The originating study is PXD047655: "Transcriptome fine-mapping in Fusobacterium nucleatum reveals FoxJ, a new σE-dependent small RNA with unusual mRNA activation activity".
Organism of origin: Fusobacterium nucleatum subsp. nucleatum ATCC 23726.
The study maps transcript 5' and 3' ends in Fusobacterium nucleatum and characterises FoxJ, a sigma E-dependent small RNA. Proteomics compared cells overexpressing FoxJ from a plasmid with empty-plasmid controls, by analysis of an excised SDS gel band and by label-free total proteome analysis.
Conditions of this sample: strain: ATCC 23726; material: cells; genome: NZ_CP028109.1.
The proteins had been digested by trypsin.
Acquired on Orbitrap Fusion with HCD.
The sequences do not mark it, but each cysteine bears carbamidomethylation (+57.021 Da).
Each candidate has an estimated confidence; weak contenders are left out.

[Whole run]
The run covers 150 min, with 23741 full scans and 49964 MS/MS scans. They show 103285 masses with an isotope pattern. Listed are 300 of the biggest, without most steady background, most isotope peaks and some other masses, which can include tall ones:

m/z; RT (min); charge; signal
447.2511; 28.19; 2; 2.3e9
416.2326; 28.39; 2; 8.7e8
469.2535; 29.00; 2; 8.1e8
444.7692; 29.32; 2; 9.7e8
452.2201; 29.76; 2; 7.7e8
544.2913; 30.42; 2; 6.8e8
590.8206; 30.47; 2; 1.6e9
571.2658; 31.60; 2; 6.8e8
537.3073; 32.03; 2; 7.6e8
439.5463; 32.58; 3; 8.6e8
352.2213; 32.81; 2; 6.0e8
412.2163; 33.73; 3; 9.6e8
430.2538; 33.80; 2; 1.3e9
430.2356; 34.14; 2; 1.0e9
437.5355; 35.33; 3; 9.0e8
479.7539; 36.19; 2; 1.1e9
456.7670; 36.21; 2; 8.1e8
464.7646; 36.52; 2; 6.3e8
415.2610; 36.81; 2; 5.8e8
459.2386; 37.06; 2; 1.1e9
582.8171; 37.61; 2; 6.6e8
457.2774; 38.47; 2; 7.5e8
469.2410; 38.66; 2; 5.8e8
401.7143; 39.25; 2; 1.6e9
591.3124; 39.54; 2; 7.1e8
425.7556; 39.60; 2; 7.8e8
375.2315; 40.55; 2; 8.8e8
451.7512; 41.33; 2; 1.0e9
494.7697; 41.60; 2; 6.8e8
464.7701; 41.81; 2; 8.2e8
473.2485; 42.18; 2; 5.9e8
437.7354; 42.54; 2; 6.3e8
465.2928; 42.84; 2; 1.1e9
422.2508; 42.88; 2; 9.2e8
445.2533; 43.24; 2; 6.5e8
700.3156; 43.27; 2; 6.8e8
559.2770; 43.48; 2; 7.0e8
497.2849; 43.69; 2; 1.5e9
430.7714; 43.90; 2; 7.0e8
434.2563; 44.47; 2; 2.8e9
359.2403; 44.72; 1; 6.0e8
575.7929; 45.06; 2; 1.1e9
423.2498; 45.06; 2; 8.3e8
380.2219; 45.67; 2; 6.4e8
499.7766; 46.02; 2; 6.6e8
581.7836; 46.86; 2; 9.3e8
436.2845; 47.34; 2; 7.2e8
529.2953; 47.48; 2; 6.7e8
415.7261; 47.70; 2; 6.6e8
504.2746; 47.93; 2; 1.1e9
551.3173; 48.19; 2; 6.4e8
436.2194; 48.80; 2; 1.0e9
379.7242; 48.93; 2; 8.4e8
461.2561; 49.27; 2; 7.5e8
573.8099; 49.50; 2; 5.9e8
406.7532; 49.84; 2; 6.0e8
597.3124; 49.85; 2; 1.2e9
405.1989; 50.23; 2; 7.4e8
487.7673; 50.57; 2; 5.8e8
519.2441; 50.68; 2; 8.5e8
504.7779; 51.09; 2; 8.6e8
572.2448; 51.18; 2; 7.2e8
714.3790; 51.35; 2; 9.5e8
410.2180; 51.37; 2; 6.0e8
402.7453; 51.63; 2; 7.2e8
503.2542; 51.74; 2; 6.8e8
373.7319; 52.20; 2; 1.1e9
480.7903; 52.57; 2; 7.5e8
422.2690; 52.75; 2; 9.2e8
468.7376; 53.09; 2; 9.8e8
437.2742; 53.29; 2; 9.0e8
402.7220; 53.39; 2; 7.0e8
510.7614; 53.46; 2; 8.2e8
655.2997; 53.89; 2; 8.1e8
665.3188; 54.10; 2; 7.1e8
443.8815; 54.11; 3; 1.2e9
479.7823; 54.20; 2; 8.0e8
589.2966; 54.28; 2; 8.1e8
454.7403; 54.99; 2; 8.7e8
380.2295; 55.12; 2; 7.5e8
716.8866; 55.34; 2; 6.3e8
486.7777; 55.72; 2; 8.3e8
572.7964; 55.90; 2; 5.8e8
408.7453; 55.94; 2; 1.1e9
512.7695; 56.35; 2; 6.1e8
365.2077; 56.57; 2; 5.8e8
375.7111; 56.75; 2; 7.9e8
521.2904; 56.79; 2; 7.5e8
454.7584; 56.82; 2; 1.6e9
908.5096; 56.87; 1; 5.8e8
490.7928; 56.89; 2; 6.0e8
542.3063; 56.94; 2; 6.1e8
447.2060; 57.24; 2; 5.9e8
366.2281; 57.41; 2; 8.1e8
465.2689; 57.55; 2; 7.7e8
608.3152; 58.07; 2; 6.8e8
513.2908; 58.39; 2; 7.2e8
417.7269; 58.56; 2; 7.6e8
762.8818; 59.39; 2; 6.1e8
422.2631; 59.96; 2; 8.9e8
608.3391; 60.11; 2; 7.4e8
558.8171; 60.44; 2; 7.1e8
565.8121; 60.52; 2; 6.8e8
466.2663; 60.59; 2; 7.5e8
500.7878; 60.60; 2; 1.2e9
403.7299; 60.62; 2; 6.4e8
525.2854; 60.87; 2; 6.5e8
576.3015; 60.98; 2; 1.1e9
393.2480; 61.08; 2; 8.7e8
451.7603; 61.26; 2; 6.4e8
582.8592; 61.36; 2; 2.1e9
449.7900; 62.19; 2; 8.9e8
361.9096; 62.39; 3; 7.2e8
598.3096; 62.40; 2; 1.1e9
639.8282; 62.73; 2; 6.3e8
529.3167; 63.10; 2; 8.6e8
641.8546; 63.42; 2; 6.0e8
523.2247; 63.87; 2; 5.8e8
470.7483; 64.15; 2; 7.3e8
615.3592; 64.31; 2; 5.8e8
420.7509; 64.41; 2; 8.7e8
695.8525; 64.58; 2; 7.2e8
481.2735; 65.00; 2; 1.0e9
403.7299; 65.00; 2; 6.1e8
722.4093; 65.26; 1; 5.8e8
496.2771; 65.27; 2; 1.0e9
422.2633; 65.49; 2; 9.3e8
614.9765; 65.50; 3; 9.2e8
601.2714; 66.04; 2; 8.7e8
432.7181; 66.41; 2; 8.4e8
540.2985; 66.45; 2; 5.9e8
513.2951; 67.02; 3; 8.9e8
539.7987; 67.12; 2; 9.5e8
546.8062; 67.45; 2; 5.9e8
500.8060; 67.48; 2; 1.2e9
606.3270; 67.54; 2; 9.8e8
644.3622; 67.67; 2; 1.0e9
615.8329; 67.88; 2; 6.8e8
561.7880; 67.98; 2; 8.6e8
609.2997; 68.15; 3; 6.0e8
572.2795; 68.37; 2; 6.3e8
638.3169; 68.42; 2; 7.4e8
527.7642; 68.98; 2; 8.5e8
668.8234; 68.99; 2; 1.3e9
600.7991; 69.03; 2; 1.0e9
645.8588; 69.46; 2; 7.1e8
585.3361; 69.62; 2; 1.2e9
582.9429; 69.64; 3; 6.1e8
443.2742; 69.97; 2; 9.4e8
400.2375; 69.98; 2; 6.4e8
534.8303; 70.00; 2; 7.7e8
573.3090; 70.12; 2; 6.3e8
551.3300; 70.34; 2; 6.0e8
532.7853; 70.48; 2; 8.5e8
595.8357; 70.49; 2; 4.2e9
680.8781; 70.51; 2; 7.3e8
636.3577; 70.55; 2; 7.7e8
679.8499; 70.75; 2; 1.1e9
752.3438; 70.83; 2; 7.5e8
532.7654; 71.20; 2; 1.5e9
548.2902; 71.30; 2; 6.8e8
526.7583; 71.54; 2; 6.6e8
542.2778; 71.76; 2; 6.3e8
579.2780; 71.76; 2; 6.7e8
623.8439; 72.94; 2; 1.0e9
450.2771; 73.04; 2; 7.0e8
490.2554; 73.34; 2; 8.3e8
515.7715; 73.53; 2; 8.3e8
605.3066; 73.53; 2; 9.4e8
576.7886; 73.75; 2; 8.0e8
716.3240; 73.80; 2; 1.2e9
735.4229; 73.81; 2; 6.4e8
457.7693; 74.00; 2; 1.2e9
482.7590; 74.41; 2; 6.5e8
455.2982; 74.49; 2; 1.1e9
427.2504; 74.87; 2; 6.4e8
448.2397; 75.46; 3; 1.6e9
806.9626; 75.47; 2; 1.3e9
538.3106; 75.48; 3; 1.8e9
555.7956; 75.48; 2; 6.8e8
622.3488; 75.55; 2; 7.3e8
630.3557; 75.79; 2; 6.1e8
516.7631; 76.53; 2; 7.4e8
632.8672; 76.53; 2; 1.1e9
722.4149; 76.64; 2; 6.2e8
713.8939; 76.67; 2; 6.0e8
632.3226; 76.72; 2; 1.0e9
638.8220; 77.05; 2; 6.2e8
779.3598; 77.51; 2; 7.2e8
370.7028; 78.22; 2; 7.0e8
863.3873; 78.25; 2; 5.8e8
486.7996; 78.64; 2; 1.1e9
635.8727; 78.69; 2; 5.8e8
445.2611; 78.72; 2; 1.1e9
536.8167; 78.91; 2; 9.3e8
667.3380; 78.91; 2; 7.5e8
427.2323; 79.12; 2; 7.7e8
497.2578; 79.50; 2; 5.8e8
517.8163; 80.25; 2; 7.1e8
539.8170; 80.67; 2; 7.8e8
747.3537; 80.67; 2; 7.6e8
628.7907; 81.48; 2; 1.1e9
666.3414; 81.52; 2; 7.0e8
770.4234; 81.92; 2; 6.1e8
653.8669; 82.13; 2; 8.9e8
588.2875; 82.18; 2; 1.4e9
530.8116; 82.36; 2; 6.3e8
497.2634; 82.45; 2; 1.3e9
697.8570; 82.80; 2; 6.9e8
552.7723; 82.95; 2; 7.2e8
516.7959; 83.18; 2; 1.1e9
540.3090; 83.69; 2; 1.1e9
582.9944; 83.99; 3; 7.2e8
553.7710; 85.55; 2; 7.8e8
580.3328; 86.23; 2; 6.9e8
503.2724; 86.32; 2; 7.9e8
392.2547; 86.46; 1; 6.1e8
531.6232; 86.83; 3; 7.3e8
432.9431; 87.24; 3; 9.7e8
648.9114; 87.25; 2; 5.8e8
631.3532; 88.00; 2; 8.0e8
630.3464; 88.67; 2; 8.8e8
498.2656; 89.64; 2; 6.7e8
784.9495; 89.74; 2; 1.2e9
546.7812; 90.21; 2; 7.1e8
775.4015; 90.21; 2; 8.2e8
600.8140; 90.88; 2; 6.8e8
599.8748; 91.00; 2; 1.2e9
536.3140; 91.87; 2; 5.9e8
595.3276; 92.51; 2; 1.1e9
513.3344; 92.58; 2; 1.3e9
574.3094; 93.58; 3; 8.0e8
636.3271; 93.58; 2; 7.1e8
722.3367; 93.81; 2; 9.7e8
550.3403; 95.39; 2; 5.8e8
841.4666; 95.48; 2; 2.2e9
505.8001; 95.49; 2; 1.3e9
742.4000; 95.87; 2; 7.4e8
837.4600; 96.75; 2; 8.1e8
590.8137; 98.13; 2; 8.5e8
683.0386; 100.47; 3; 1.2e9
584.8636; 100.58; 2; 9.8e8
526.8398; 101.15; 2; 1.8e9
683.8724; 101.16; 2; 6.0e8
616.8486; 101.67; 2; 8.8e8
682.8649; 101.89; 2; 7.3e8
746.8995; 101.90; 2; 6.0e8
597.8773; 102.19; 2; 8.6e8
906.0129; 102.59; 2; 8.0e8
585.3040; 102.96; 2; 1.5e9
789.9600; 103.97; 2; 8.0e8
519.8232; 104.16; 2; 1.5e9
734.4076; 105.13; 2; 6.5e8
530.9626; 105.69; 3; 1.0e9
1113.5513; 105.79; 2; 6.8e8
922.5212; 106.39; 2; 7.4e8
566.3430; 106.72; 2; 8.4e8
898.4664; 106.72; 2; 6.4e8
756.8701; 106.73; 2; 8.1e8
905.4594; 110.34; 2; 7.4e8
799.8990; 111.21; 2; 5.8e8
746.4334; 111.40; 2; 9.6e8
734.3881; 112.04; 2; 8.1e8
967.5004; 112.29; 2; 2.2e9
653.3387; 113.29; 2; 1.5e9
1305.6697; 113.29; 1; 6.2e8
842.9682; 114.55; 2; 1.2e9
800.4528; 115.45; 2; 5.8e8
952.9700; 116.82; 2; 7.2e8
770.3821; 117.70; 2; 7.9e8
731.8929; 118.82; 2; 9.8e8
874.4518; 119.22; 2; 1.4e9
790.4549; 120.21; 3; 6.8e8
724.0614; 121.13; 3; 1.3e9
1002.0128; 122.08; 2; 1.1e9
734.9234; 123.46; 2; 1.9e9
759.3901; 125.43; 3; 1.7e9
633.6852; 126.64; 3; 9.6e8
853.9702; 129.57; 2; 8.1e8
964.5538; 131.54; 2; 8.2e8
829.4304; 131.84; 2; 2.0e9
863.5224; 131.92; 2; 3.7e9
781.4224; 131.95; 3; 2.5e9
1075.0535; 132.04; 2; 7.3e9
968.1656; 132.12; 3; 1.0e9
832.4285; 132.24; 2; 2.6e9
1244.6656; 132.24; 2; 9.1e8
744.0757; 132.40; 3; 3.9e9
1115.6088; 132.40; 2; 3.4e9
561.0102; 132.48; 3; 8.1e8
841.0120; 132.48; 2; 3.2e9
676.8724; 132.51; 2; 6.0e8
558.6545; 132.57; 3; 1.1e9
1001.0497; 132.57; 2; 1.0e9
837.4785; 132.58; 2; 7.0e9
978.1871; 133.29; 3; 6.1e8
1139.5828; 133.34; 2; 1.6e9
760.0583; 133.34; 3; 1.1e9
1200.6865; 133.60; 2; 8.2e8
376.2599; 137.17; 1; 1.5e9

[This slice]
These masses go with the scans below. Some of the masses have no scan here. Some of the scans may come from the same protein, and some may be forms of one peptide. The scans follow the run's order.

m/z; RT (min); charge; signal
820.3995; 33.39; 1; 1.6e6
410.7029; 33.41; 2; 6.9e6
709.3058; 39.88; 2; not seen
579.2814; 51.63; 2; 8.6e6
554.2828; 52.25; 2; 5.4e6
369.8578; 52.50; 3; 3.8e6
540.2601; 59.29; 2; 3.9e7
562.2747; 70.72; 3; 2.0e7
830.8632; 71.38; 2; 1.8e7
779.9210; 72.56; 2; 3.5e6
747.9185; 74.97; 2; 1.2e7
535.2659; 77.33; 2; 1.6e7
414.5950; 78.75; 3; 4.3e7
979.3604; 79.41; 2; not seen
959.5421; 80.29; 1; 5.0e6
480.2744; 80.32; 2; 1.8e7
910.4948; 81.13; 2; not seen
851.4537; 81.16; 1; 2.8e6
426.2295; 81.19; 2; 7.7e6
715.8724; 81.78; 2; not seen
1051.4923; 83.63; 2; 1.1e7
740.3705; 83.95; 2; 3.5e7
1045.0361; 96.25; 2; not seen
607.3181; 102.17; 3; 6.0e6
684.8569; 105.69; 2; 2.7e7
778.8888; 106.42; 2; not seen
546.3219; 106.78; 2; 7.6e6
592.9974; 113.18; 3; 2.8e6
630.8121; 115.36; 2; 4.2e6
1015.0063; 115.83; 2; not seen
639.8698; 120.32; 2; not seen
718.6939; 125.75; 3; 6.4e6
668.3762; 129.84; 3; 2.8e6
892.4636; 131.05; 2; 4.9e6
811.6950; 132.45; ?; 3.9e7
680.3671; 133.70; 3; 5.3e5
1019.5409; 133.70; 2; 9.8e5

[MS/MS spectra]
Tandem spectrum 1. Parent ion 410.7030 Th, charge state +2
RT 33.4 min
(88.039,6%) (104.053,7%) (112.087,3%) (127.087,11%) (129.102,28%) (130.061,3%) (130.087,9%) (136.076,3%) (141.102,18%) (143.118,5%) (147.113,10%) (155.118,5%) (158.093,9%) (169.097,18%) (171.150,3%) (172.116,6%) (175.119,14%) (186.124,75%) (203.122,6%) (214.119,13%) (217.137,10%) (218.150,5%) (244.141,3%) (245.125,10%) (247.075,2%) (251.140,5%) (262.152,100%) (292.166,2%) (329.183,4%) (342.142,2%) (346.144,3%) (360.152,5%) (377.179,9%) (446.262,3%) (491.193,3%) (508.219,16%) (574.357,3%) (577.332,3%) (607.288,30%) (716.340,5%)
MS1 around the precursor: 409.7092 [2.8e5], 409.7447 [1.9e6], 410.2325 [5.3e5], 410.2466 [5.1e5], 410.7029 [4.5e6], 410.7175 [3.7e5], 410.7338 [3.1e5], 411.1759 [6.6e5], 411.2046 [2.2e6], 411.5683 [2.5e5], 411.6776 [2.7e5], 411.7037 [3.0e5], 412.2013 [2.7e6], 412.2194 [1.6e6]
Ions assigned: 175.119 y1+, 262.152 y2+, 377.179 y3+, 508.219 y4+, 607.288 y5+, 214.119 b2+, 158.093 y1-NH3+, 244.141 y2-H2O+, 245.125 y2-NH3+, 360.152 y3-NH3+, 491.193 y4-NH3+, 186.124 a2+, 247.075 int. MD, 346.144 int. VMD, 88.039 imm(D), 104.053 imm(M), 112.087 imm(R-NH3)
Sequence: NVVMDSR
ID confidence: firm, 99%

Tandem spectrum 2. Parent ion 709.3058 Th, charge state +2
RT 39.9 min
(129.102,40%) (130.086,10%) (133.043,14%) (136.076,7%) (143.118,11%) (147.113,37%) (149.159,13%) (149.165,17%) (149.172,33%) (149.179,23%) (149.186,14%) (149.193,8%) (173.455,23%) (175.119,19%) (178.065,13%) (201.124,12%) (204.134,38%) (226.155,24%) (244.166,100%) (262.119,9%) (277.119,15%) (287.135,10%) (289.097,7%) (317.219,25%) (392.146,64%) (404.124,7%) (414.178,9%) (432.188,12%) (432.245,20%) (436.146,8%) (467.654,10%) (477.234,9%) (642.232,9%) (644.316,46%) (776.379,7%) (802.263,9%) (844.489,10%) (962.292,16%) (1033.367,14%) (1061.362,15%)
Ions assigned: 147.113 y1+, 244.166 y2+, 776.379 y6+, 289.097 b2+, 404.124 b3+, 642.232 b5+, 802.263 b6+, 962.292 b7+, 1061.362 b8+, 129.102 y1-H2O+, 130.086 y1-NH3+, 226.155 y2-H2O+, 133.043 a1+, 1033.367 a8+
Sequence: CQDTHCCVLPK
ID confidence: firm, 99%

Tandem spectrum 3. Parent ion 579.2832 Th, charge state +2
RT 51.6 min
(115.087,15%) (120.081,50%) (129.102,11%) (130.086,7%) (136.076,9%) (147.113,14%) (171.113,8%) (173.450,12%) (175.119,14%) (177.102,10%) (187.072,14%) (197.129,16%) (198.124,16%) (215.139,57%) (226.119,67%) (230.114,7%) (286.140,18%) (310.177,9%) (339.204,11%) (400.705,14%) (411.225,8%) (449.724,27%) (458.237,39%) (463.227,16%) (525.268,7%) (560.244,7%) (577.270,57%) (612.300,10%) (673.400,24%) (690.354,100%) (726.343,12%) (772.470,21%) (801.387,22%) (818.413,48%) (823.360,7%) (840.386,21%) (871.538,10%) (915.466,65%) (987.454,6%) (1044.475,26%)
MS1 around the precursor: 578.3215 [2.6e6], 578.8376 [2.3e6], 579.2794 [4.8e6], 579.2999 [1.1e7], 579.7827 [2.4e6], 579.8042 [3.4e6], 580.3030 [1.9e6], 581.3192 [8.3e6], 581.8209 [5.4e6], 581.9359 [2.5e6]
Ions assigned: 147.113 y1+, 310.177 y2+, 411.225 y3+, 525.268 y4+, 612.300 y5+, 726.343 y6+, 840.386 y7+, 987.454 y8+, 1044.475 y9+, 171.113 b2+, 129.102 y1-H2O+, 130.086 y1-NH3+, 823.360 y7-NH3+, 120.081 imm(F), 136.076 imm(Y)
Sequence: IGFNNSNTYK
ID confidence: firm, 99%
Probably co-isolated: ELPQINSNSR, 2+, precursor 579.30. Ions: 175.119 y1+, 463.227 y4+, 577.270 y5+, 690.354 y6+, 818.413 y7+, 915.466 y8+

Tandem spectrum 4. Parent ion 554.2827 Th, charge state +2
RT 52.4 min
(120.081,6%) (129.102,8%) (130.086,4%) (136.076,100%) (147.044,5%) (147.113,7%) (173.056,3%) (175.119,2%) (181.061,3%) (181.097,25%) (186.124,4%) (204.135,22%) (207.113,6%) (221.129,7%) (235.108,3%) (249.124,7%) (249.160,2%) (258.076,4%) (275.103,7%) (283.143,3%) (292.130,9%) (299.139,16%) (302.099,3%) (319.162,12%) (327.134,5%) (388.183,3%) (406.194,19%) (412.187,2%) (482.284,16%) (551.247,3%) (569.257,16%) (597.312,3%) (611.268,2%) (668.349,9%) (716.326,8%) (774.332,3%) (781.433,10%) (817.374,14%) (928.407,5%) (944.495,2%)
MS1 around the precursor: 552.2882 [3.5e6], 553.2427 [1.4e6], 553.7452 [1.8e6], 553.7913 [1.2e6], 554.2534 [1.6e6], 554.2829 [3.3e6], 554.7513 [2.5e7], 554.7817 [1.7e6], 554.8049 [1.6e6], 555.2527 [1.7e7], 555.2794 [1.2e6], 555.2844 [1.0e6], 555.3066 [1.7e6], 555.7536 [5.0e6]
Ions assigned: 175.119 y1+, 482.284 y4+, 597.312 y5+, 668.349 y6+, 781.433 y7+, 944.495 y8+, 327.134 b2+, 299.139 a2+, 136.076 imm(Y)
Sequence: YYIADHGIR
ID confidence: firm, 99%
Probably co-isolated: YQTFYSDGK, 2+, precursor 554.75. Ions: 147.113 y1+, 204.135 y2+, 292.130 b2+, 319.162 y3+, 406.194 y4+, 569.257 y5+, 716.326 y6+, 817.374 y7+

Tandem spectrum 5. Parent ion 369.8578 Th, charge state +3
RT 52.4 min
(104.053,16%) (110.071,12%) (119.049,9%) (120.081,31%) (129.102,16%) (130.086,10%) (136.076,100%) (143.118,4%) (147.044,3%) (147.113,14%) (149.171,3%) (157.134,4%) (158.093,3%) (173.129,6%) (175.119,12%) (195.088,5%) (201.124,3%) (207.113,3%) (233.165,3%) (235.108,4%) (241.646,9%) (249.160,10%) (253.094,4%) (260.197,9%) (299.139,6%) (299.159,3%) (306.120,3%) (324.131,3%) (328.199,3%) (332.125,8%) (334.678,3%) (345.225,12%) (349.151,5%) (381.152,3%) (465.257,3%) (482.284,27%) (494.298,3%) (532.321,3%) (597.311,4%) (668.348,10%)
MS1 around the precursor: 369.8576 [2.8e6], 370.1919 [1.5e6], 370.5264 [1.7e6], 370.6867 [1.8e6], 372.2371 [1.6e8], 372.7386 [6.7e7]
The same neutral mass as scan 4, in a different charge state and at about the same time. Shared peaks include scan 4's y1+, y4+, y5+ and y6+.
Ions assigned: 175.119 y1+, 345.225 y3+, 482.284 y4+, 241.646 y4++, 597.311 y5+, 299.159 y5++, 668.348 y6+, 334.678 y6++, 158.093 y1-NH3+, 328.199 y3-NH3+, 465.257 y4-NH3+, 299.139 a2+, 195.088 int. HG, 253.094 int. DH, 324.131 int. ADH, 381.152 int. ADHG, 110.071 imm(H), 136.076 imm(Y)
Sequence: YYIADHGIR
ID confidence: firm, 99%

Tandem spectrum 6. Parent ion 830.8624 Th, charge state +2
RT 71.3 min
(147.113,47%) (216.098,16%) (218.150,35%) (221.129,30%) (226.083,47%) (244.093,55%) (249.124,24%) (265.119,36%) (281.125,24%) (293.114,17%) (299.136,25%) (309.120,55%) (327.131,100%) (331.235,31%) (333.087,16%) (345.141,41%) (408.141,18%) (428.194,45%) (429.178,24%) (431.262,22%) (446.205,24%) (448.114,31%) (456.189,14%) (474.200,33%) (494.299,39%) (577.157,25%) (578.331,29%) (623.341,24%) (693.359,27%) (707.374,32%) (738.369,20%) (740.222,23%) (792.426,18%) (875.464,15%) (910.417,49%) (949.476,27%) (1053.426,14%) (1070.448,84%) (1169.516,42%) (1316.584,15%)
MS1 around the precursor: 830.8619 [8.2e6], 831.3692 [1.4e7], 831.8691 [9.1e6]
Ions assigned: 147.113 y1+, 218.150 y2+, 331.235 y3+, 494.299 y4+, 623.341 y5+, 738.369 y6+, 910.417 y8+, 1070.448 y9+, 1169.516 y10+, 1316.584 y11+, 244.093 b2+, 345.141 b3+, 1053.426 y9-NH3+, 226.083 b2-H2O+, 327.131 b3-H2O+, 474.200 b4-H2O+, 216.098 a2+, 221.129 int. TF-CO, 249.124 int. TF, 265.119 int. EY-CO, 293.114 int. EY, 333.087 int. CGD, 408.141 int. DEY, 448.114 int. CGDD
Sequence: ENTFVCGDDEYLAK
ID confidence: firm, 99%
Probably co-isolated: MGYDQQM[+15.9949]VDFGQVK, 2+, precursor 831.37. Ions: 431.262 y4+, 578.331 y5+, 693.359 y6+, 792.426 y7+

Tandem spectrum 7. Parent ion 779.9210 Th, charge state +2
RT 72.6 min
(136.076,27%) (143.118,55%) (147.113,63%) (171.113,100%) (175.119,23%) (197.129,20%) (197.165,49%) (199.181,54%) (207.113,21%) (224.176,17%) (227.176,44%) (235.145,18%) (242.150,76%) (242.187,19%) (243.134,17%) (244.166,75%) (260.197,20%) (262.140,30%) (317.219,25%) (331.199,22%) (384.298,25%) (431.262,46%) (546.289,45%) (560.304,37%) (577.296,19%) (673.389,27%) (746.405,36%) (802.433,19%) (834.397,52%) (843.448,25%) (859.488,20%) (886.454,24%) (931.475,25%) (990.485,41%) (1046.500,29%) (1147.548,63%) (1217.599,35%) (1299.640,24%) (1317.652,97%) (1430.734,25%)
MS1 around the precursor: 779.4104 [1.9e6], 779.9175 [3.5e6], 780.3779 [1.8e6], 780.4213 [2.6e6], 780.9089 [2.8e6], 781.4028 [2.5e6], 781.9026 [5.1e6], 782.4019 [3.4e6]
Ions assigned: 147.113 y1+, 260.197 y2+, 317.219 y3+, 431.262 y4+, 560.304 y5+, 673.389 y6+, 802.433 y7+, 931.475 y8+, 1046.500 y9+, 1147.548 y10+, 1317.652 y12+, 1430.734 y13+, 242.187 b2+, 886.454 b8+, 1299.640 b12+, 224.176 b2-H2O+
Sequence: KIGLTDEEIENGLK
ID confidence: firm, 99%
Probably co-isolated: VAAVDGGEITVGNLDK, 2+, precursor 779.41. Ions: 171.113 b2+, 242.150 b3+, 262.140 y2+, 546.289 y5+, 746.405 y7+, 859.488 y8+, 1217.599 y12+

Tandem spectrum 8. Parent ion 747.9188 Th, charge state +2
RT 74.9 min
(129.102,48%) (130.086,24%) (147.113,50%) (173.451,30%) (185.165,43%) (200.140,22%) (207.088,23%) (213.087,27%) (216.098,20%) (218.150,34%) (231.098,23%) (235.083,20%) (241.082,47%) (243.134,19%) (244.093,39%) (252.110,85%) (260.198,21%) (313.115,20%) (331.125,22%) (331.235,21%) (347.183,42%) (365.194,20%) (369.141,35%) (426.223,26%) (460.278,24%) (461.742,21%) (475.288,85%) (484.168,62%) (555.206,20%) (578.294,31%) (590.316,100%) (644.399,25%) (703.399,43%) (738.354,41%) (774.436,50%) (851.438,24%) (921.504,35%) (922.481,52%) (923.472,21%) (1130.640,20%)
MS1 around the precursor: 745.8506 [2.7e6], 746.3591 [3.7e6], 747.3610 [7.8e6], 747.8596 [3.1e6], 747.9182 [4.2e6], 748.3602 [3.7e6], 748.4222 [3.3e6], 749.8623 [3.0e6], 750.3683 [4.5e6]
Ions assigned: 147.113 y1+, 218.150 y2+, 331.235 y3+, 460.278 y4+, 644.399 y6+, 1130.640 y11+, 252.110 b2+, 365.194 b3+, 738.354 b7+, 851.438 b8+, 426.223 b8++, 922.481 b9+, 461.742 b9++, 129.102 y1-H2O+, 130.086 y1-NH3+, 200.140 y2-H2O+, 235.083 b2-NH3+, 347.183 b3-H2O+
Sequence: HNISNTAIAIELAK
ID confidence: firm, 99%

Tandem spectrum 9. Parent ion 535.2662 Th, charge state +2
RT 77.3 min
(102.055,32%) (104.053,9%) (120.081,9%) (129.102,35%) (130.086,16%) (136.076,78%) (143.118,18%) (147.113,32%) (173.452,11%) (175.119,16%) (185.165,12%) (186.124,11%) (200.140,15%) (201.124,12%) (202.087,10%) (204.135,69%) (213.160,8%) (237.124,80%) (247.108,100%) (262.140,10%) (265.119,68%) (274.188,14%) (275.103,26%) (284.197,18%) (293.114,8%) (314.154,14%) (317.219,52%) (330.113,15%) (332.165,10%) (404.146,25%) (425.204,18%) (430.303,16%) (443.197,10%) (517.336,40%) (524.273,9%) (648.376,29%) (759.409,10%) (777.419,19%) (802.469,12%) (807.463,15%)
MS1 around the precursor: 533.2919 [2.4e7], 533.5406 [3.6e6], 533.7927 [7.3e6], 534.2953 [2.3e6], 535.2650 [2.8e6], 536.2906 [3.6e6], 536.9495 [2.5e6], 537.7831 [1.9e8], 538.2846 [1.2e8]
Ions assigned: 147.113 y1+, 204.135 y2+, 317.219 y3+, 430.303 y4+, 517.336 y5+, 648.376 y6+, 777.419 y7+, 293.114 b2+, 129.102 y1-H2O+, 130.086 y1-NH3+, 186.124 y2-H2O+, 759.409 y7-H2O+, 275.103 b2-H2O+, 404.146 b3-H2O+, 102.055 a1+, 265.119 a2+, 201.124 int. SL, 284.197 int. LLG, 314.154 int. MSL-H2O, 332.165 int. MSL, 104.053 imm(M), 136.076 imm(Y)
Sequence: EYEMSLLGK
ID confidence: firm, 99%

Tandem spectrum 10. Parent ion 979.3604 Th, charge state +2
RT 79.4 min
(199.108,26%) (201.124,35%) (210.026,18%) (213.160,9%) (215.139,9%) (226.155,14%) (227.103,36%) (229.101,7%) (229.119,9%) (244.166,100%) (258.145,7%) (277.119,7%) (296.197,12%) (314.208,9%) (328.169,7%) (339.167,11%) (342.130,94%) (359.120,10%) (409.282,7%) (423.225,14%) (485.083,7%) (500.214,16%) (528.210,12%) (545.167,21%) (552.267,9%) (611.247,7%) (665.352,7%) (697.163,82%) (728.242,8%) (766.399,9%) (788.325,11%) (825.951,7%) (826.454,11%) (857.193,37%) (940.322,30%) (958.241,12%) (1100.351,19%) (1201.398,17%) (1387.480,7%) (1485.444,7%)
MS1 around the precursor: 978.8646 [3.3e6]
Ions assigned: -
Sequence: unknown

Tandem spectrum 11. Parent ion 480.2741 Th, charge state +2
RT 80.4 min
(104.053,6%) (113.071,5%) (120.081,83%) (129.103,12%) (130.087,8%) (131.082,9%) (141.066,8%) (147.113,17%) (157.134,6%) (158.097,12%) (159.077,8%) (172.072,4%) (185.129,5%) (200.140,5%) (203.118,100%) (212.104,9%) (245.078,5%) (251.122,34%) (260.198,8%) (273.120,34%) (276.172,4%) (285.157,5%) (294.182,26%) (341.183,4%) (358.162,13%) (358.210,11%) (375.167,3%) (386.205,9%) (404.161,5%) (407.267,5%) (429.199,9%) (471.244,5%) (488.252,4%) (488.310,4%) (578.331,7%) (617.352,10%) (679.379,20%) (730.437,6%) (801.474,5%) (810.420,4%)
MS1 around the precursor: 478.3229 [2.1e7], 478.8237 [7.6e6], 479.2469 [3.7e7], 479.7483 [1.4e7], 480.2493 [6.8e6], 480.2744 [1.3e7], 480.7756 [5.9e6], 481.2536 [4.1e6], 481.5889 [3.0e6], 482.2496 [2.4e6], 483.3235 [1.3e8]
Ions assigned: 147.113 y1+, 260.198 y2+, 488.310 y4+, 617.352 y5+, 730.437 y6+, 801.474 y7+, 159.077 b2+, 129.103 y1-H2O+, 130.087 y1-NH3+, 141.066 b2-H2O+, 212.104 b3-H2O+, 131.082 a2+
Sequence: GTALEDIIK
ID confidence: firm, 99%
Probably co-isolated: FMTGNIFK, 2+, precursor 479.25. Ions: 294.182 y2+, 407.267 y3+, 578.331 y5+, 679.379 y6+, 810.420 y7+

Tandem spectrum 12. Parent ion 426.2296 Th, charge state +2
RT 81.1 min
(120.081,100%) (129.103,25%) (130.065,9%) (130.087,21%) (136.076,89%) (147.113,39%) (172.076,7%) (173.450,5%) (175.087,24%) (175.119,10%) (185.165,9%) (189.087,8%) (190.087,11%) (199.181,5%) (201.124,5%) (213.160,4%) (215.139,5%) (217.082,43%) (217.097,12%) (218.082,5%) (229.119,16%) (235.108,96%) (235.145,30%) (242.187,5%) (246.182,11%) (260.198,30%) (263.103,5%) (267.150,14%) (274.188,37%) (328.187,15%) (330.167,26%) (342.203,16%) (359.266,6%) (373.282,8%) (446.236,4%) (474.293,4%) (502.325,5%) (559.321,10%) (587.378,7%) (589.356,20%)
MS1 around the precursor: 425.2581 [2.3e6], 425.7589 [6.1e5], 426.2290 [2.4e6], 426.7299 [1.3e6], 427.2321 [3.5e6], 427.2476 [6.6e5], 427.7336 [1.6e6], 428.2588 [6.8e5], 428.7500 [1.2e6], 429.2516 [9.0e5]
Ions assigned: 147.113 y1+, 260.198 y2+, 373.282 y3+, 502.325 y4+, 589.356 y5+, 263.103 b2+, 129.103 y1-H2O+, 130.087 y1-NH3+, 242.187 y2-H2O+, 235.108 a2+, 189.087 int. SE-CO, 217.082 int. SE, 330.167 int. SEI, 120.081 imm(F)
Sequence: DFSEILK
ID confidence: firm, 99%

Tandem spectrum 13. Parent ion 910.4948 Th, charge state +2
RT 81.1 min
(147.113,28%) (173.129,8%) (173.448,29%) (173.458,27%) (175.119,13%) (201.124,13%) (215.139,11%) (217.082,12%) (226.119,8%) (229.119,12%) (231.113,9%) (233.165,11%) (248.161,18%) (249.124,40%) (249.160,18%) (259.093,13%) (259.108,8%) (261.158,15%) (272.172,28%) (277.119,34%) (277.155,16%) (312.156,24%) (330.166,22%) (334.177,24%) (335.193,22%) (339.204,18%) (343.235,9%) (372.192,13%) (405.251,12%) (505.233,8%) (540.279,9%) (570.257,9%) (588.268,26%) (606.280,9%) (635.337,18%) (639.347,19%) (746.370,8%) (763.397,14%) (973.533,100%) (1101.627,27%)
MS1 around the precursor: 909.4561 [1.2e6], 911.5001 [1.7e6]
Ions assigned: 147.113 y1+, 248.161 y2+, 335.193 y3+, 635.337 y6+, 763.397 y7+, 973.533 y9+, 1101.627 y10+, 277.119 b2+, 505.233 b4+, 606.280 b5+, 746.370 y7-NH3+, 259.108 b2-H2O+, 372.192 b3-H2O+, 588.268 b5-H2O+, 249.124 a2+, 201.124 int. LD-CO, 215.139 int. TL, 217.082 int. DT, 229.119 int. LD, 312.156 int. LDT-H2O, 330.166 int. LDT, 339.204 int. PIQ, 343.235 int. TLK, 540.279 int. PIQSN, 639.347 int. PIQSNV
Sequence: EFLDTLKPIQSNVSTK
ID confidence: firm, 99%

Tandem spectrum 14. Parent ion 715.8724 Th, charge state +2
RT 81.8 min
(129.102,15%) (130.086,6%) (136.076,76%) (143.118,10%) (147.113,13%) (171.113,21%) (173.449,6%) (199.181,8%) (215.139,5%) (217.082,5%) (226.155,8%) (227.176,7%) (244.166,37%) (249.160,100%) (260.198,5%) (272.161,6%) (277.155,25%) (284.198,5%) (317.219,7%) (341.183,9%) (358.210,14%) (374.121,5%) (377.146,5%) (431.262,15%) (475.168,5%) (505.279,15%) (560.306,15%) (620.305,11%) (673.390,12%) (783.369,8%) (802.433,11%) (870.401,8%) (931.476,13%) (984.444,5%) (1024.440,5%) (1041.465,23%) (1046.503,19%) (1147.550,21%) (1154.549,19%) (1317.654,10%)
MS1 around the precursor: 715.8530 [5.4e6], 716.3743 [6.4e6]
Against scan 7, this peptide measures about 128.10 Da lighter. Recurring here: scan 7's y4+, y5+, y6+, y7+, y8+, y9+, y10+ and y12+.
Ions assigned: 147.113 y1+, 260.198 y2+, 317.219 y3+, 431.262 y4+, 560.306 y5+, 673.390 y6+, 802.433 y7+, 931.476 y8+, 1046.503 y9+, 1147.550 y10+, 1317.654 y12+, 171.113 b2+, 284.198 b3+, 129.102 y1-H2O+, 130.086 y1-NH3+, 143.118 a2+, 272.161 int. GLT, 374.121 int. DEE, 475.168 int. TDEE
Sequence: IGLTDEEIENGLK
ID confidence: firm, 99%
Probably co-isolated: YILGNSYDFNPK, 2+, precursor 715.85. Ions: 244.166 y2+, 277.155 b2+, 358.210 y3+, 505.279 y4+, 620.305 y5+, 783.369 y6+, 870.401 y7+, 984.444 y8+, 1041.465 y9+, 1154.549 y10+

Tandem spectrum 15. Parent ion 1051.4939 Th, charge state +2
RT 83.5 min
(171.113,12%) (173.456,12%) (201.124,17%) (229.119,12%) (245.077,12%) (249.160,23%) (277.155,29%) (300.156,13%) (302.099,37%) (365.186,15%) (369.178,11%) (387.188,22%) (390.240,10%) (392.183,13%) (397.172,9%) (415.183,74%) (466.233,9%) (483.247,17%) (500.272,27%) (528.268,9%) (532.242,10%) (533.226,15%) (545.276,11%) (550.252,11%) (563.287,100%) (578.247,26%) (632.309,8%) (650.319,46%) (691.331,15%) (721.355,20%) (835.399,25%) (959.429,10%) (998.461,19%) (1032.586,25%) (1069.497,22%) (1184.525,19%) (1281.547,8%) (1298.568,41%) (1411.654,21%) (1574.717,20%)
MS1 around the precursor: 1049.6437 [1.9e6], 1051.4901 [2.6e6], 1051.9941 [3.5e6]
Ions assigned: 365.186 y3+, 466.233 y4+, 563.287 y5+, 650.319 y6+, 721.355 y7+, 835.399 y8+, 998.461 y9+, 1069.497 y10+, 1184.525 y11+, 1298.568 y12+, 1411.654 y13+, 1574.717 y14+, 171.113 b2+, 300.156 b3+, 415.183 b4+, 528.268 b5+, 691.331 b6+, 545.276 y5-H2O+, 632.309 y6-H2O+, 1281.547 y12-NH3+, 397.172 b4-H2O+, 387.188 a4+, 500.272 a5+, 201.124 int. DI-CO, 229.119 int. DI, 245.077 int. ED, 249.160 int. IY-CO, 277.155 int. IY, 302.099 int. GED, 390.240 int. IYI, 392.183 int. DIY
Sequence: IGEDIYINDAYNASPTSMK
ID confidence: firm, 99%

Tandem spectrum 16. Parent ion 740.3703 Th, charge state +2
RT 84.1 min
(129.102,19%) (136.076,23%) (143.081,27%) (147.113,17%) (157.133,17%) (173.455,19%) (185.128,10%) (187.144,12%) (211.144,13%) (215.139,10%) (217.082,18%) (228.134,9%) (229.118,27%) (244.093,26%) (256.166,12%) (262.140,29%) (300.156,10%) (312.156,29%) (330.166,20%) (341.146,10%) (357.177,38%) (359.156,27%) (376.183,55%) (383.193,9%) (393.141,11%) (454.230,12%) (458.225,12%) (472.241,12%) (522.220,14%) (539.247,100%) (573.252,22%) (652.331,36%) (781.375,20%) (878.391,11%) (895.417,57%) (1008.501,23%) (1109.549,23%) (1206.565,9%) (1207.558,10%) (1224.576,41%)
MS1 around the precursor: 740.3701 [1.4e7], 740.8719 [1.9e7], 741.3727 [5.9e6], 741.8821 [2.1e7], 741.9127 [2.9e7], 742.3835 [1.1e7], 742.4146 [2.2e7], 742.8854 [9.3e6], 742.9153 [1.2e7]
Ions assigned: 147.113 y1+, 262.140 y2+, 376.183 y3+, 539.247 y4+, 652.331 y5+, 781.375 y6+, 895.417 y7+, 1008.501 y8+, 1109.549 y9+, 1224.576 y10+, 143.081 b2+, 256.166 b3+, 472.241 b5+, 129.102 y1-H2O+, 359.156 y3-NH3+, 522.220 y4-NH3+, 878.391 y7-NH3+, 1206.565 y10-H2O+, 1207.558 y10-NH3+, 454.230 b5-H2O+, 157.133 int. AI-CO, 185.128 int. AI, 187.144 int. TL-CO, 215.139 int. TL, 217.082 int. DT, 228.134 int. LN, 229.118 int. ID, 244.093 int. NE, 300.156 int. AID, 312.156 int. IDT-H2O, 330.166 int. IDT, 357.177 int. LNE, 393.141 int. YND, 458.225 int. TLNE, 136.076 imm(Y)
Sequence: AAIDTLNEIYNDK
ID confidence: firm, 99%

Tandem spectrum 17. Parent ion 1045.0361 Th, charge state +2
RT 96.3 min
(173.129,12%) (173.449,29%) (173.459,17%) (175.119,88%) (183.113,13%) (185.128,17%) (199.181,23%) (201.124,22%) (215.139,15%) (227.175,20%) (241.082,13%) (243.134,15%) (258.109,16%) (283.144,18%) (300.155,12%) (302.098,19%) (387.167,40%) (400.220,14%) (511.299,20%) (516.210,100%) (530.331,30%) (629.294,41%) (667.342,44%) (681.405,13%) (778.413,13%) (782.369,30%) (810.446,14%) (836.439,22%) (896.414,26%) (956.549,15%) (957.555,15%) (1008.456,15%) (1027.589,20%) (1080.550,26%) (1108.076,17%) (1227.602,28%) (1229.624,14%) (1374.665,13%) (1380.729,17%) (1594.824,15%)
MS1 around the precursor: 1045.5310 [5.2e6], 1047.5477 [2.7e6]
Ions assigned: 667.342 y6+, 782.369 y7+, 896.414 y8+, 1227.602 y11+, 1374.665 y12+
Sequence: KVTEGSLFFAINN[+0.9840]GNSYVK
ID confidence: good, 90%

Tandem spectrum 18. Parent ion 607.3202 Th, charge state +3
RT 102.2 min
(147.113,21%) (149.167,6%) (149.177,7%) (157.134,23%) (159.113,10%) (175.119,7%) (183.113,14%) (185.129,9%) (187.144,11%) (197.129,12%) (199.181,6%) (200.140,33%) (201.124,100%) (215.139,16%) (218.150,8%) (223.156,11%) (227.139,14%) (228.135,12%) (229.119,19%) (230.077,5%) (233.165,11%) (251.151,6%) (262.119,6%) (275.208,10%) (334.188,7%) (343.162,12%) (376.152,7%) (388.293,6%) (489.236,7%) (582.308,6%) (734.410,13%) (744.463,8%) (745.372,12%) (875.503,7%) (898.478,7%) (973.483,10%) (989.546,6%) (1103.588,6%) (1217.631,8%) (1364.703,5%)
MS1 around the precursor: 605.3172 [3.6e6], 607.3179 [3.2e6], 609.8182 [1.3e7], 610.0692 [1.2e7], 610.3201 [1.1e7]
Ions assigned: 147.113 y1+, 275.208 y2+, 388.293 y3+, 744.463 y6+, 875.503 y7+, 989.546 y8+, 1103.588 y9+, 1217.631 y10+, 1364.703 y11+, 229.119 b2+, 343.162 b3+, 201.124 a2+, 200.140 int. LN-CO, 228.135 int. LN, 262.119 int. FN
Sequence: DLNIFNNNMNEILKK
ID confidence: firm, 99%

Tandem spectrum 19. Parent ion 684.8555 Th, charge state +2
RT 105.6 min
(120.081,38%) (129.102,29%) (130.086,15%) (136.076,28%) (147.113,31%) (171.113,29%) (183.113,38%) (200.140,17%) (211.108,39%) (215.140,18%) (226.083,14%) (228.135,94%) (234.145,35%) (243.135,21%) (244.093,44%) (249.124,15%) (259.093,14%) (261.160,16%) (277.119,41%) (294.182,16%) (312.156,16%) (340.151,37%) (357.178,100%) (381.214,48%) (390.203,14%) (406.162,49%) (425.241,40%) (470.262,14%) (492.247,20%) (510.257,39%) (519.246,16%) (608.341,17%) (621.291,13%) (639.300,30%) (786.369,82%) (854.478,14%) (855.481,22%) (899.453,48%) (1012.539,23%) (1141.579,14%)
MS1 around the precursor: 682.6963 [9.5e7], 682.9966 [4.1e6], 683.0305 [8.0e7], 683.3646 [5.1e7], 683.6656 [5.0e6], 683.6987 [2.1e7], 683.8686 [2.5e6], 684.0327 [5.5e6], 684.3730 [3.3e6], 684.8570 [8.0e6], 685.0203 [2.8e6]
Ions assigned: 147.113 y1+, 234.145 y2+, 381.214 y3+, 510.257 y4+, 639.300 y5+, 786.369 y6+, 899.453 y7+, 1012.539 y8+, 1141.579 y9+, 228.135 b2+, 357.178 b3+, 470.262 b4+, 129.102 y1-H2O+, 130.086 y1-NH3+, 492.247 y4-H2O+, 621.291 y5-H2O+, 211.108 b2-NH3+, 340.151 b3-NH3+, 200.140 a2+, 215.140 int. EL-CO, 226.083 int. NE-H2O, 243.135 int. EL, 244.093 int. NE, 249.124 int. FE-CO, 259.093 int. EE, 261.160 int. IF, 277.119 int. FE, 390.203 int. IFE, 406.162 int. FEE, 519.246 int. IFEE, 120.081 imm(F)
Sequence: LNELIFEEFSK
ID confidence: firm, 99%

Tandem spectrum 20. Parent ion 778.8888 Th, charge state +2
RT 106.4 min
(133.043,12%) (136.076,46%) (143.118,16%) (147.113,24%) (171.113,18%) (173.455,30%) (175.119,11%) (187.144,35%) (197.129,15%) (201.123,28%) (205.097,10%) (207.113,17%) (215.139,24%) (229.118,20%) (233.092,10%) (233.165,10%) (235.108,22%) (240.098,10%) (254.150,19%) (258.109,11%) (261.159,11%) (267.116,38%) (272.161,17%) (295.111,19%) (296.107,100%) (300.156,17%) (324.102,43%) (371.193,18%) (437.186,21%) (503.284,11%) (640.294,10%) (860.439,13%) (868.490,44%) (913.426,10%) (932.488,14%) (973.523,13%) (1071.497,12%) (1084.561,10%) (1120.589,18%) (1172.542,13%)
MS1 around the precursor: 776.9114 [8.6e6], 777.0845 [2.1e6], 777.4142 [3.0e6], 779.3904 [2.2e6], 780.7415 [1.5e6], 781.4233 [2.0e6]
Ions assigned: 147.113 y1+, 503.284 y4+, 860.439 y7+, 973.523 y8+, 1120.589 y9+, 324.102 b2+, 437.186 b3+, 133.043 a1+, 296.107 a2+, 371.193 int. EIQ, 136.076 imm(Y)
Sequence: CYIFLDEIQEVK
ID confidence: good, 95%

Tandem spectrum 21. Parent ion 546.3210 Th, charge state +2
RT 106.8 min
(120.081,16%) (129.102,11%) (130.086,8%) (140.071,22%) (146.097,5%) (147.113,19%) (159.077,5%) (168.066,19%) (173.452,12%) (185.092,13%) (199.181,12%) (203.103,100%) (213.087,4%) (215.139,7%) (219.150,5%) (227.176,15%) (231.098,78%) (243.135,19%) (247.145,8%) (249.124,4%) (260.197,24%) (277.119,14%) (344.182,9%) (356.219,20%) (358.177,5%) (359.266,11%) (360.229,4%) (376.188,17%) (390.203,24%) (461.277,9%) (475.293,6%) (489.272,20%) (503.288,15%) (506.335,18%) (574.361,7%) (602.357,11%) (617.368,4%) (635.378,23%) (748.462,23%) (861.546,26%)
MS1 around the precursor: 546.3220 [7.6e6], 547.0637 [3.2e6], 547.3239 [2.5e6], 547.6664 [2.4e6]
Ions assigned: 147.113 y1+, 260.197 y2+, 359.266 y3+, 506.335 y4+, 635.378 y5+, 748.462 y6+, 861.546 y7+, 231.098 b2+, 344.182 b3+, 129.102 y1-H2O+, 130.086 y1-NH3+, 617.368 y5-H2O+, 213.087 b2-H2O+, 203.103 a2+, 199.181 int. LL-CO, 215.139 int. EL-CO, 219.150 int. FV-CO, 227.176 int. LL, 243.135 int. EL, 247.145 int. FV, 249.124 int. EF-CO, 277.119 int. EF, 356.219 int. ELL, 358.177 int. EFV-H2O, 360.229 int. FVI, 376.188 int. EFV, 390.203 int. LEF, 489.272 int. LEFV, 503.288 int. LLEF, 120.081 imm(F)
Sequence: TELLEFVIK
ID confidence: firm, 99%

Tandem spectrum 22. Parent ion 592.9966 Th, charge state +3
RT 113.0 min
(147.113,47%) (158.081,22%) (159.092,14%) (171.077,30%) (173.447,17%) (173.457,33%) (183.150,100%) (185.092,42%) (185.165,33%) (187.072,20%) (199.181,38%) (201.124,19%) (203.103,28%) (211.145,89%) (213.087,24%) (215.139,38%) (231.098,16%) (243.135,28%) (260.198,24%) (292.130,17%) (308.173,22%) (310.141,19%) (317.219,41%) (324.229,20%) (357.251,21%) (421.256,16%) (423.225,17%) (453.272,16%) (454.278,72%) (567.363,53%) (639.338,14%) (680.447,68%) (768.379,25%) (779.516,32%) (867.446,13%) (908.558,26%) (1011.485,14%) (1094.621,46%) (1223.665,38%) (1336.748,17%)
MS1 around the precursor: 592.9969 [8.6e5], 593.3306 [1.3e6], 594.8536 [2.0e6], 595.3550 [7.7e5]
Ions assigned: 147.113 y1+, 260.198 y2+, 317.219 y3+, 454.278 y4+, 567.363 y5+, 680.447 y6+, 779.516 y7+, 908.558 y8+, 1094.621 y10+, 1223.665 y11+, 1336.748 y12+, 231.098 b2+, 213.087 b2-H2O+, 310.141 b3-H2O+, 423.225 b4-H2O+, 203.103 a2+, 183.150 int. PL-CO, 187.072 int. EG, 211.145 int. PL, 215.139 int. IE-CO, 243.135 int. IE, 308.173 int. LHG, 324.229 int. PLI, 421.256 int. ILHG, 453.272 int. PLIE, 639.338 int. PLIEGE
Sequence: ETPLIEGEEVILHGIK
ID confidence: firm, 99%

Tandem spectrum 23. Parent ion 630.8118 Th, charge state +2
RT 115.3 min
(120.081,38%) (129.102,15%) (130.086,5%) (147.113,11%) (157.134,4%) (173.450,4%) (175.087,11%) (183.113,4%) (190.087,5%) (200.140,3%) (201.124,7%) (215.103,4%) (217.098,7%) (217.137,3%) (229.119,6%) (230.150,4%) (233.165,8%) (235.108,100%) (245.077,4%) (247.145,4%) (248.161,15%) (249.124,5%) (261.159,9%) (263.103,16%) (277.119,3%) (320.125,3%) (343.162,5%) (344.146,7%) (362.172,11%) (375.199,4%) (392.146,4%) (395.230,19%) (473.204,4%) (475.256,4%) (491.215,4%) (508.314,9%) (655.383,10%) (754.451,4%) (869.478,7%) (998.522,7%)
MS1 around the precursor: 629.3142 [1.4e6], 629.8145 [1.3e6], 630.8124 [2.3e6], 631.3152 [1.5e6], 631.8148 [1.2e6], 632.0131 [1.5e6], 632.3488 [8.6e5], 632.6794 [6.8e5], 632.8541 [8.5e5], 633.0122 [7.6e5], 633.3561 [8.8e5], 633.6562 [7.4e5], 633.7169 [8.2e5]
Ions assigned: 147.113 y1+, 248.161 y2+, 395.230 y3+, 508.314 y4+, 655.383 y5+, 754.451 y6+, 869.478 y7+, 998.522 y8+, 263.103 b2+, 392.146 b3+, 129.102 y1-H2O+, 130.086 y1-NH3+, 230.150 y2-H2O+, 235.108 a2+, 215.103 int. DV, 233.165 int. FL-CO, 245.077 int. ED, 247.145 int. VF, 249.124 int. FT, 261.159 int. FL, 277.119 int. FE, 344.146 int. EDV, 362.172 int. DVF, 475.256 int. DVFL, 491.215 int. FEDV, 120.081 imm(F)
Sequence: DFEDVFLFTK
ID confidence: firm, 99%

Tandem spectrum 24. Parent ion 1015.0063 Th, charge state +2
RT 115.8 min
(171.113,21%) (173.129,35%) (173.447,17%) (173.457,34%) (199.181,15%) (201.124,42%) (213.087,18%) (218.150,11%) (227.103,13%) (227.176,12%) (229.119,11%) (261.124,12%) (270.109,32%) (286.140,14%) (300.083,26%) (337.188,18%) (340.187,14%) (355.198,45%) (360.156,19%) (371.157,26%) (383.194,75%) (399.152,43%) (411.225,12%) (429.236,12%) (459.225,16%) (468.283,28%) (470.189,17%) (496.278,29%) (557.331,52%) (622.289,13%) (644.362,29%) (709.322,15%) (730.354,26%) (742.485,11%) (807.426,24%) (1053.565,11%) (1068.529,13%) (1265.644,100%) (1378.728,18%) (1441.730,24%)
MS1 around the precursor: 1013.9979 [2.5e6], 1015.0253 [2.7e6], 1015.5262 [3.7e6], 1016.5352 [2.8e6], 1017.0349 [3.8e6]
Ions assigned: -
Sequence: unknown

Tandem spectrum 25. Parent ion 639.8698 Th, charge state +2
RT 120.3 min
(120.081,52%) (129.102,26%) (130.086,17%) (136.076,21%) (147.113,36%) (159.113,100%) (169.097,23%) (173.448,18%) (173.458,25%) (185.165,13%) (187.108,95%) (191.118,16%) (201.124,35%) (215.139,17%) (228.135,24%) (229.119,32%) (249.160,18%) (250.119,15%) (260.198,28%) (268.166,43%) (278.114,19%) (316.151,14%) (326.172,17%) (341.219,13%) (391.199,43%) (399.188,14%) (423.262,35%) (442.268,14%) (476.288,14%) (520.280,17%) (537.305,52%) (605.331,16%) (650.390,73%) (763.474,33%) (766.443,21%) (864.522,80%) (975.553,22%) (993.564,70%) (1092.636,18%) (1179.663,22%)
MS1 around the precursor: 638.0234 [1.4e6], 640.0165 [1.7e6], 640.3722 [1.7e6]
Ions assigned: 147.113 y1+, 260.198 y2+, 423.262 y3+, 537.305 y4+, 650.390 y5+, 763.474 y6+, 864.522 y7+, 993.564 y8+, 1092.636 y9+, 1179.663 y10+, 187.108 b2+, 129.102 y1-H2O+, 130.086 y1-NH3+, 520.280 y4-NH3+, 975.553 y8-H2O+, 169.097 b2-H2O+, 268.166 b3-H2O+, 159.113 a2+, 201.124 int. VE-CO, 215.139 int. TI, 228.135 int. LN, 229.119 int. VE, 250.119 int. NY-CO, 278.114 int. NY, 316.151 int. SVE, 341.219 int. ILN, 391.199 int. LNY, 442.268 int. TILN, 136.076 imm(Y)
Sequence: VSVETILNYIK
ID confidence: firm, 99%

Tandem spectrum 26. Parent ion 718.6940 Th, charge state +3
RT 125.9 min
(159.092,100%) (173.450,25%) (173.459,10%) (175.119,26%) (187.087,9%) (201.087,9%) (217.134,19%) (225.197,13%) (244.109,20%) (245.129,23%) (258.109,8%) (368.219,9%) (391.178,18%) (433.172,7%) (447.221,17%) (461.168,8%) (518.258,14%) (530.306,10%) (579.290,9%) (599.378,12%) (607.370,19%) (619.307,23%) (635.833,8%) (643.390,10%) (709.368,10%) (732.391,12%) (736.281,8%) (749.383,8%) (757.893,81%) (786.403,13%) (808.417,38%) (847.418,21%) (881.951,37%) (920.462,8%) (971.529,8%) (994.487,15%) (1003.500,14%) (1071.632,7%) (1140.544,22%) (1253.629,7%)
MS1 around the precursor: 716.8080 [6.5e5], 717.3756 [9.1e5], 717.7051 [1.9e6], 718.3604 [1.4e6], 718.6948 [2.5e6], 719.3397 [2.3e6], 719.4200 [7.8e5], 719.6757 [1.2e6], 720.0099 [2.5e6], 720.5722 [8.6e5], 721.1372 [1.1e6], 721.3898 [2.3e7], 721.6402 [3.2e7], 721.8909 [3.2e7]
Ions assigned: -
Sequence: unknown
Seems to contain ions of: EEGYEQIAELFDITAGNEK, 3+, precursor 719.34. Ions: 447.221 y4+, 518.258 y5+, 619.307 y6+, 732.391 y7+, 736.281 b6+, 847.418 y8+, 994.487 y9+

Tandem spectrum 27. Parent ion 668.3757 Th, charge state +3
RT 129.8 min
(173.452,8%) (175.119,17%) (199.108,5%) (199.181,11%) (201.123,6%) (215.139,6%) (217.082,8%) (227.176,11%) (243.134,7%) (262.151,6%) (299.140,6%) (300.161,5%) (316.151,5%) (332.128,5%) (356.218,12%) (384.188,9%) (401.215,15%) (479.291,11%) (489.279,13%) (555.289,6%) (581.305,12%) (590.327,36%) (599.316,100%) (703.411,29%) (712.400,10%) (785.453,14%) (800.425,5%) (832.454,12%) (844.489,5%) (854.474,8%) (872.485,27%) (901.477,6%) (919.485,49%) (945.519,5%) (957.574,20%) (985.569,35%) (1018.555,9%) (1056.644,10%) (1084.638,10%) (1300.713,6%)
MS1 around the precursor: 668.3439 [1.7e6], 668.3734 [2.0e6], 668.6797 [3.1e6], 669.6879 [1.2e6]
Ions assigned: 175.119 y1+, 262.151 y2+, 489.279 y4+, 590.327 y5+, 703.411 y6+, 832.454 y7+, 919.485 y8+, 1018.555 y9+, 945.519 y17++, 201.123 b2+, 785.453 b7+, 872.485 b8+, 985.569 b9+, 1084.638 b10+, 1300.713 b12+, 901.477 y8-H2O+, 854.474 b8-H2O+, 844.489 a8+, 957.574 a9+, 1056.644 a10+, 215.139 int. LT, 217.082 int. SE, 243.134 int. EL, 316.151 int. LDS
Sequence: LSSLRLDSLVSELTNLSR
ID confidence: firm, 99%
Probably co-isolated: ILELMEAVDNYIPTPER, 3+, precursor 668.34. Ions: 227.176 b2+, 356.218 b3+, 401.215 y3+, 599.316 y5+, 712.400 y6+, 800.425 b7+

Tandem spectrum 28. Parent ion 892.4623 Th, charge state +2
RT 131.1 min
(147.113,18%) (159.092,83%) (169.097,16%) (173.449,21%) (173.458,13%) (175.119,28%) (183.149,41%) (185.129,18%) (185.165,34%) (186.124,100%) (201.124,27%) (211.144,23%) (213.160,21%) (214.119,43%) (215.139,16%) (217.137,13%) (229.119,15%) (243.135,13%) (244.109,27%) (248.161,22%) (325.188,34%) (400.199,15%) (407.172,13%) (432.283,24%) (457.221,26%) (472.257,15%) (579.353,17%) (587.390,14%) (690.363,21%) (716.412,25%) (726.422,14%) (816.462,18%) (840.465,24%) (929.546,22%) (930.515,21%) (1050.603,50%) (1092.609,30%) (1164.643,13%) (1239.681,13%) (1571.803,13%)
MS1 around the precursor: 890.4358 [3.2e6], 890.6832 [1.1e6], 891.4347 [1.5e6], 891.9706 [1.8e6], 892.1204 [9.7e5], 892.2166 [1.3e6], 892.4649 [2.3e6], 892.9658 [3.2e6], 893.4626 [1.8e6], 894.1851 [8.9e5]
Ions assigned: 147.113 y1+, 248.161 y2+, 432.283 y4+, 579.353 y5+, 726.422 y6+, 840.465 y7+, 1050.603 y9+, 1164.643 y10+, 214.119 b2+, 400.199 b3+, 457.221 b4+, 186.124 a2+, 183.149 int. PI-CO, 185.129 int. AL, 211.144 int. PI, 215.139 int. LT, 244.109 int. WG, 325.188 int. NPI, 407.172 int. WGY, 472.257 int. PINF, 690.363 int. PINFFA, 159.092 imm(W)
Sequence: NVWGYNPINFFALTK
ID confidence: firm, 99%

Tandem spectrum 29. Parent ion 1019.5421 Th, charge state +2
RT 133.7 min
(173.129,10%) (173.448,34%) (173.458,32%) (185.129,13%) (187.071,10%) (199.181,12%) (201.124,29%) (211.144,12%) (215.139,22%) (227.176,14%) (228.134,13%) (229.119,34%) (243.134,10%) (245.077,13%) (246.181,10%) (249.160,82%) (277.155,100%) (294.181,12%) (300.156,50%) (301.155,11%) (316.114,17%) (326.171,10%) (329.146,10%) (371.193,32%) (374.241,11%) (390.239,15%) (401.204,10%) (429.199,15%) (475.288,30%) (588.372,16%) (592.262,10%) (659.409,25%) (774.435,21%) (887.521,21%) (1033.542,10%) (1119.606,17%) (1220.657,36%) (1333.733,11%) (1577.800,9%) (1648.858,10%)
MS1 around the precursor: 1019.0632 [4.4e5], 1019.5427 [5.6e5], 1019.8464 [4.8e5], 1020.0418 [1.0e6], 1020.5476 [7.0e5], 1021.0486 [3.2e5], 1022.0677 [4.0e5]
Ions assigned: 246.181 y2+, 374.241 y3+, 475.288 y4+, 588.372 y5+, 659.409 y6+, 774.435 y7+, 887.521 y8+, 1119.606 y10+, 1220.657 y11+, 1333.733 y12+, 1577.800 y14+, 1648.858 y15+, 277.155 b2+, 390.239 b3+, 249.160 a2+, 185.129 int. IA, 187.071 int. AD, 199.181 int. LI-CO, 201.124 int. LD-CO, 215.139 int. IT, 227.176 int. LI, 228.134 int. QV, 229.119 int. LD, 243.134 int. EI, 245.077 int. DE, 300.156 int. IAD, 316.114 int. ADE, 401.204 int. DALT, 429.199 int. IADE
Sequence: YLIADEITTMLDALTQVK
ID confidence: firm, 99%

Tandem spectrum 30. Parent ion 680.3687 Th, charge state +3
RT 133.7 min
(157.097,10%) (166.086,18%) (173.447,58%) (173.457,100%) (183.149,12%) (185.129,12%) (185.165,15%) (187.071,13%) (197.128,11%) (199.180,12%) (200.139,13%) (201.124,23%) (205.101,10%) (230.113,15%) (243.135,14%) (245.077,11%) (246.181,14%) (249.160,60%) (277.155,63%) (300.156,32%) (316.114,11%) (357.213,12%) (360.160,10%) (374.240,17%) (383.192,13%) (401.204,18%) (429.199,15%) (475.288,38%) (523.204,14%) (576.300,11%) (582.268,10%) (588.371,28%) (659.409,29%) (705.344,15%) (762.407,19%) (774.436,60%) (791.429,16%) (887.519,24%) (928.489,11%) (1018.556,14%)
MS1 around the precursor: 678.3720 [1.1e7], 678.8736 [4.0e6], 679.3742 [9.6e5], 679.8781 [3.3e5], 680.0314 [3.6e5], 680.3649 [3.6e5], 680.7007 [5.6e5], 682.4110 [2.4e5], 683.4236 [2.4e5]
Ions assigned: 246.181 y2+, 374.240 y3+, 475.288 y4+, 588.371 y5+, 659.409 y6+, 774.436 y7+, 887.519 y8+, 1018.556 y9+, 277.155 b2+, 576.300 b5+, 705.344 b6+, 357.213 y3-NH3+, 249.160 a2+, 185.129 int. IA, 187.071 int. AD, 230.113 int. TQ, 243.135 int. EI, 245.077 int. DE, 300.156 int. IAD, 316.114 int. ADE, 360.160 int. MLD, 401.204 int. DALT, 429.199 int. IADE
Sequence: YLIADEITTMLDALTQVK with an M+1 precursor
ID confidence: firm, 99%

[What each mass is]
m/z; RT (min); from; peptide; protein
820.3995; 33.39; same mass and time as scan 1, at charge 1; NVVMDSR; murF
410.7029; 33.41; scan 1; NVVMDSR; murF
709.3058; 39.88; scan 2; CQDTHCCVLPK; Putative glycogen debranching enzyme GlgX (D5RDT6)
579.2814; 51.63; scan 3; IGFNNSNTYK; murF
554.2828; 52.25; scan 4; YYIADHGIR; ATPase (D5RAV5)
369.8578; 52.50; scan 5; YYIADHGIR; ATPase (D5RAV5)
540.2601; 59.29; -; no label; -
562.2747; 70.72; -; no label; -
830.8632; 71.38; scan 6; ENTFVCGDDEYLAK; murF
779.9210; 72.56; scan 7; KIGLTDEEIENGLK; murF
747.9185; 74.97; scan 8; HNISNTAIAIELAK; murF
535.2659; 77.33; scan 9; EYEMSLLGK; murF
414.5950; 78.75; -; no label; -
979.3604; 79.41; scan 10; no label; -
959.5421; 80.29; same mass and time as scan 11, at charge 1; GTALEDIIK; murF
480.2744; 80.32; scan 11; GTALEDIIK; murF
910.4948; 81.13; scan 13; EFLDTLKPIQSNVSTK; ATPase (D5RAV5)
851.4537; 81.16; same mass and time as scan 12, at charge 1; DFSEILK; murF
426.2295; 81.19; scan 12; DFSEILK; murF
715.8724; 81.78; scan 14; IGLTDEEIENGLK; murF
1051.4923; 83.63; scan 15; IGEDIYINDAYNASPTSMK; murF
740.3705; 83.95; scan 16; AAIDTLNEIYNDK; murF
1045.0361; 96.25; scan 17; KVTEGSLFFAINN[+0.9840]GNSYVK; murF
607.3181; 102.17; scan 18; DLNIFNNNMNEILKK; murF
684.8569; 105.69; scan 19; LNELIFEEFSK; murF
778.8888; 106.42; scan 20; CYIFLDEIQEVK; ATPase (D5RAV5)
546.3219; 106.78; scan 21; TELLEFVIK; murF
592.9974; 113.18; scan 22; ETPLIEGEEVILHGIK; Putative glycogen debranching enzyme GlgX (D5RDT6)
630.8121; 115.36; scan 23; DFEDVFLFTK; Putative glycogen debranching enzyme GlgX (D5RDT6)
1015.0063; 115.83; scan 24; no label; -
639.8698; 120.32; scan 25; VSVETILNYIK; ATPase (D5RAV5)
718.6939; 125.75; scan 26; no label; -
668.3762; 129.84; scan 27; LSSLRLDSLVSELTNLSR; S4 domain protein (D5RC55)
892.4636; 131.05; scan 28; NVWGYNPINFFALTK; Putative glycogen debranching enzyme GlgX (D5RDT6)
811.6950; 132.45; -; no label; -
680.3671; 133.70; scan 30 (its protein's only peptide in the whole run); YLIADEITTMLDALTQVK with an M+1 precursor; dppF (rests on one peptide)
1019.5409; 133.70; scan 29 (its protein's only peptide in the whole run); YLIADEITTMLDALTQVK; dppF (rests on one peptide)

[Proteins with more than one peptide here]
- Scans 1, 3, 6, 7, 8, 9, 11, 12, 14, 15, 16, 17, 18, 19 and 21: 15 peptides of UDP-N-acetylmuramoyl-tripeptide--D-alanyl-D-alanine ligase (murF, D5RBB5). These scans cover residues 68-82, 179-185, 189-199, 205-230, 378-400, 406-415, 434-470, 484-515 and 603-611 of its 613 residues.
- Scans 2, 22, 23 and 28: 4 peptides of Putative glycogen debranching enzyme GlgX (HMPREF0397_1371, D5RDT6). These scans cover residues 189-203, 520-529, 544-559 and 627-637 of its 645 residues.
- Scans 4, 5, 13, 20 and 25: 4 peptides of ATPase (HMPREF0397_0340, D5RAV5). These scans cover residues 86-97, 150-165, 249-259 and 287-295 of its 402 residues.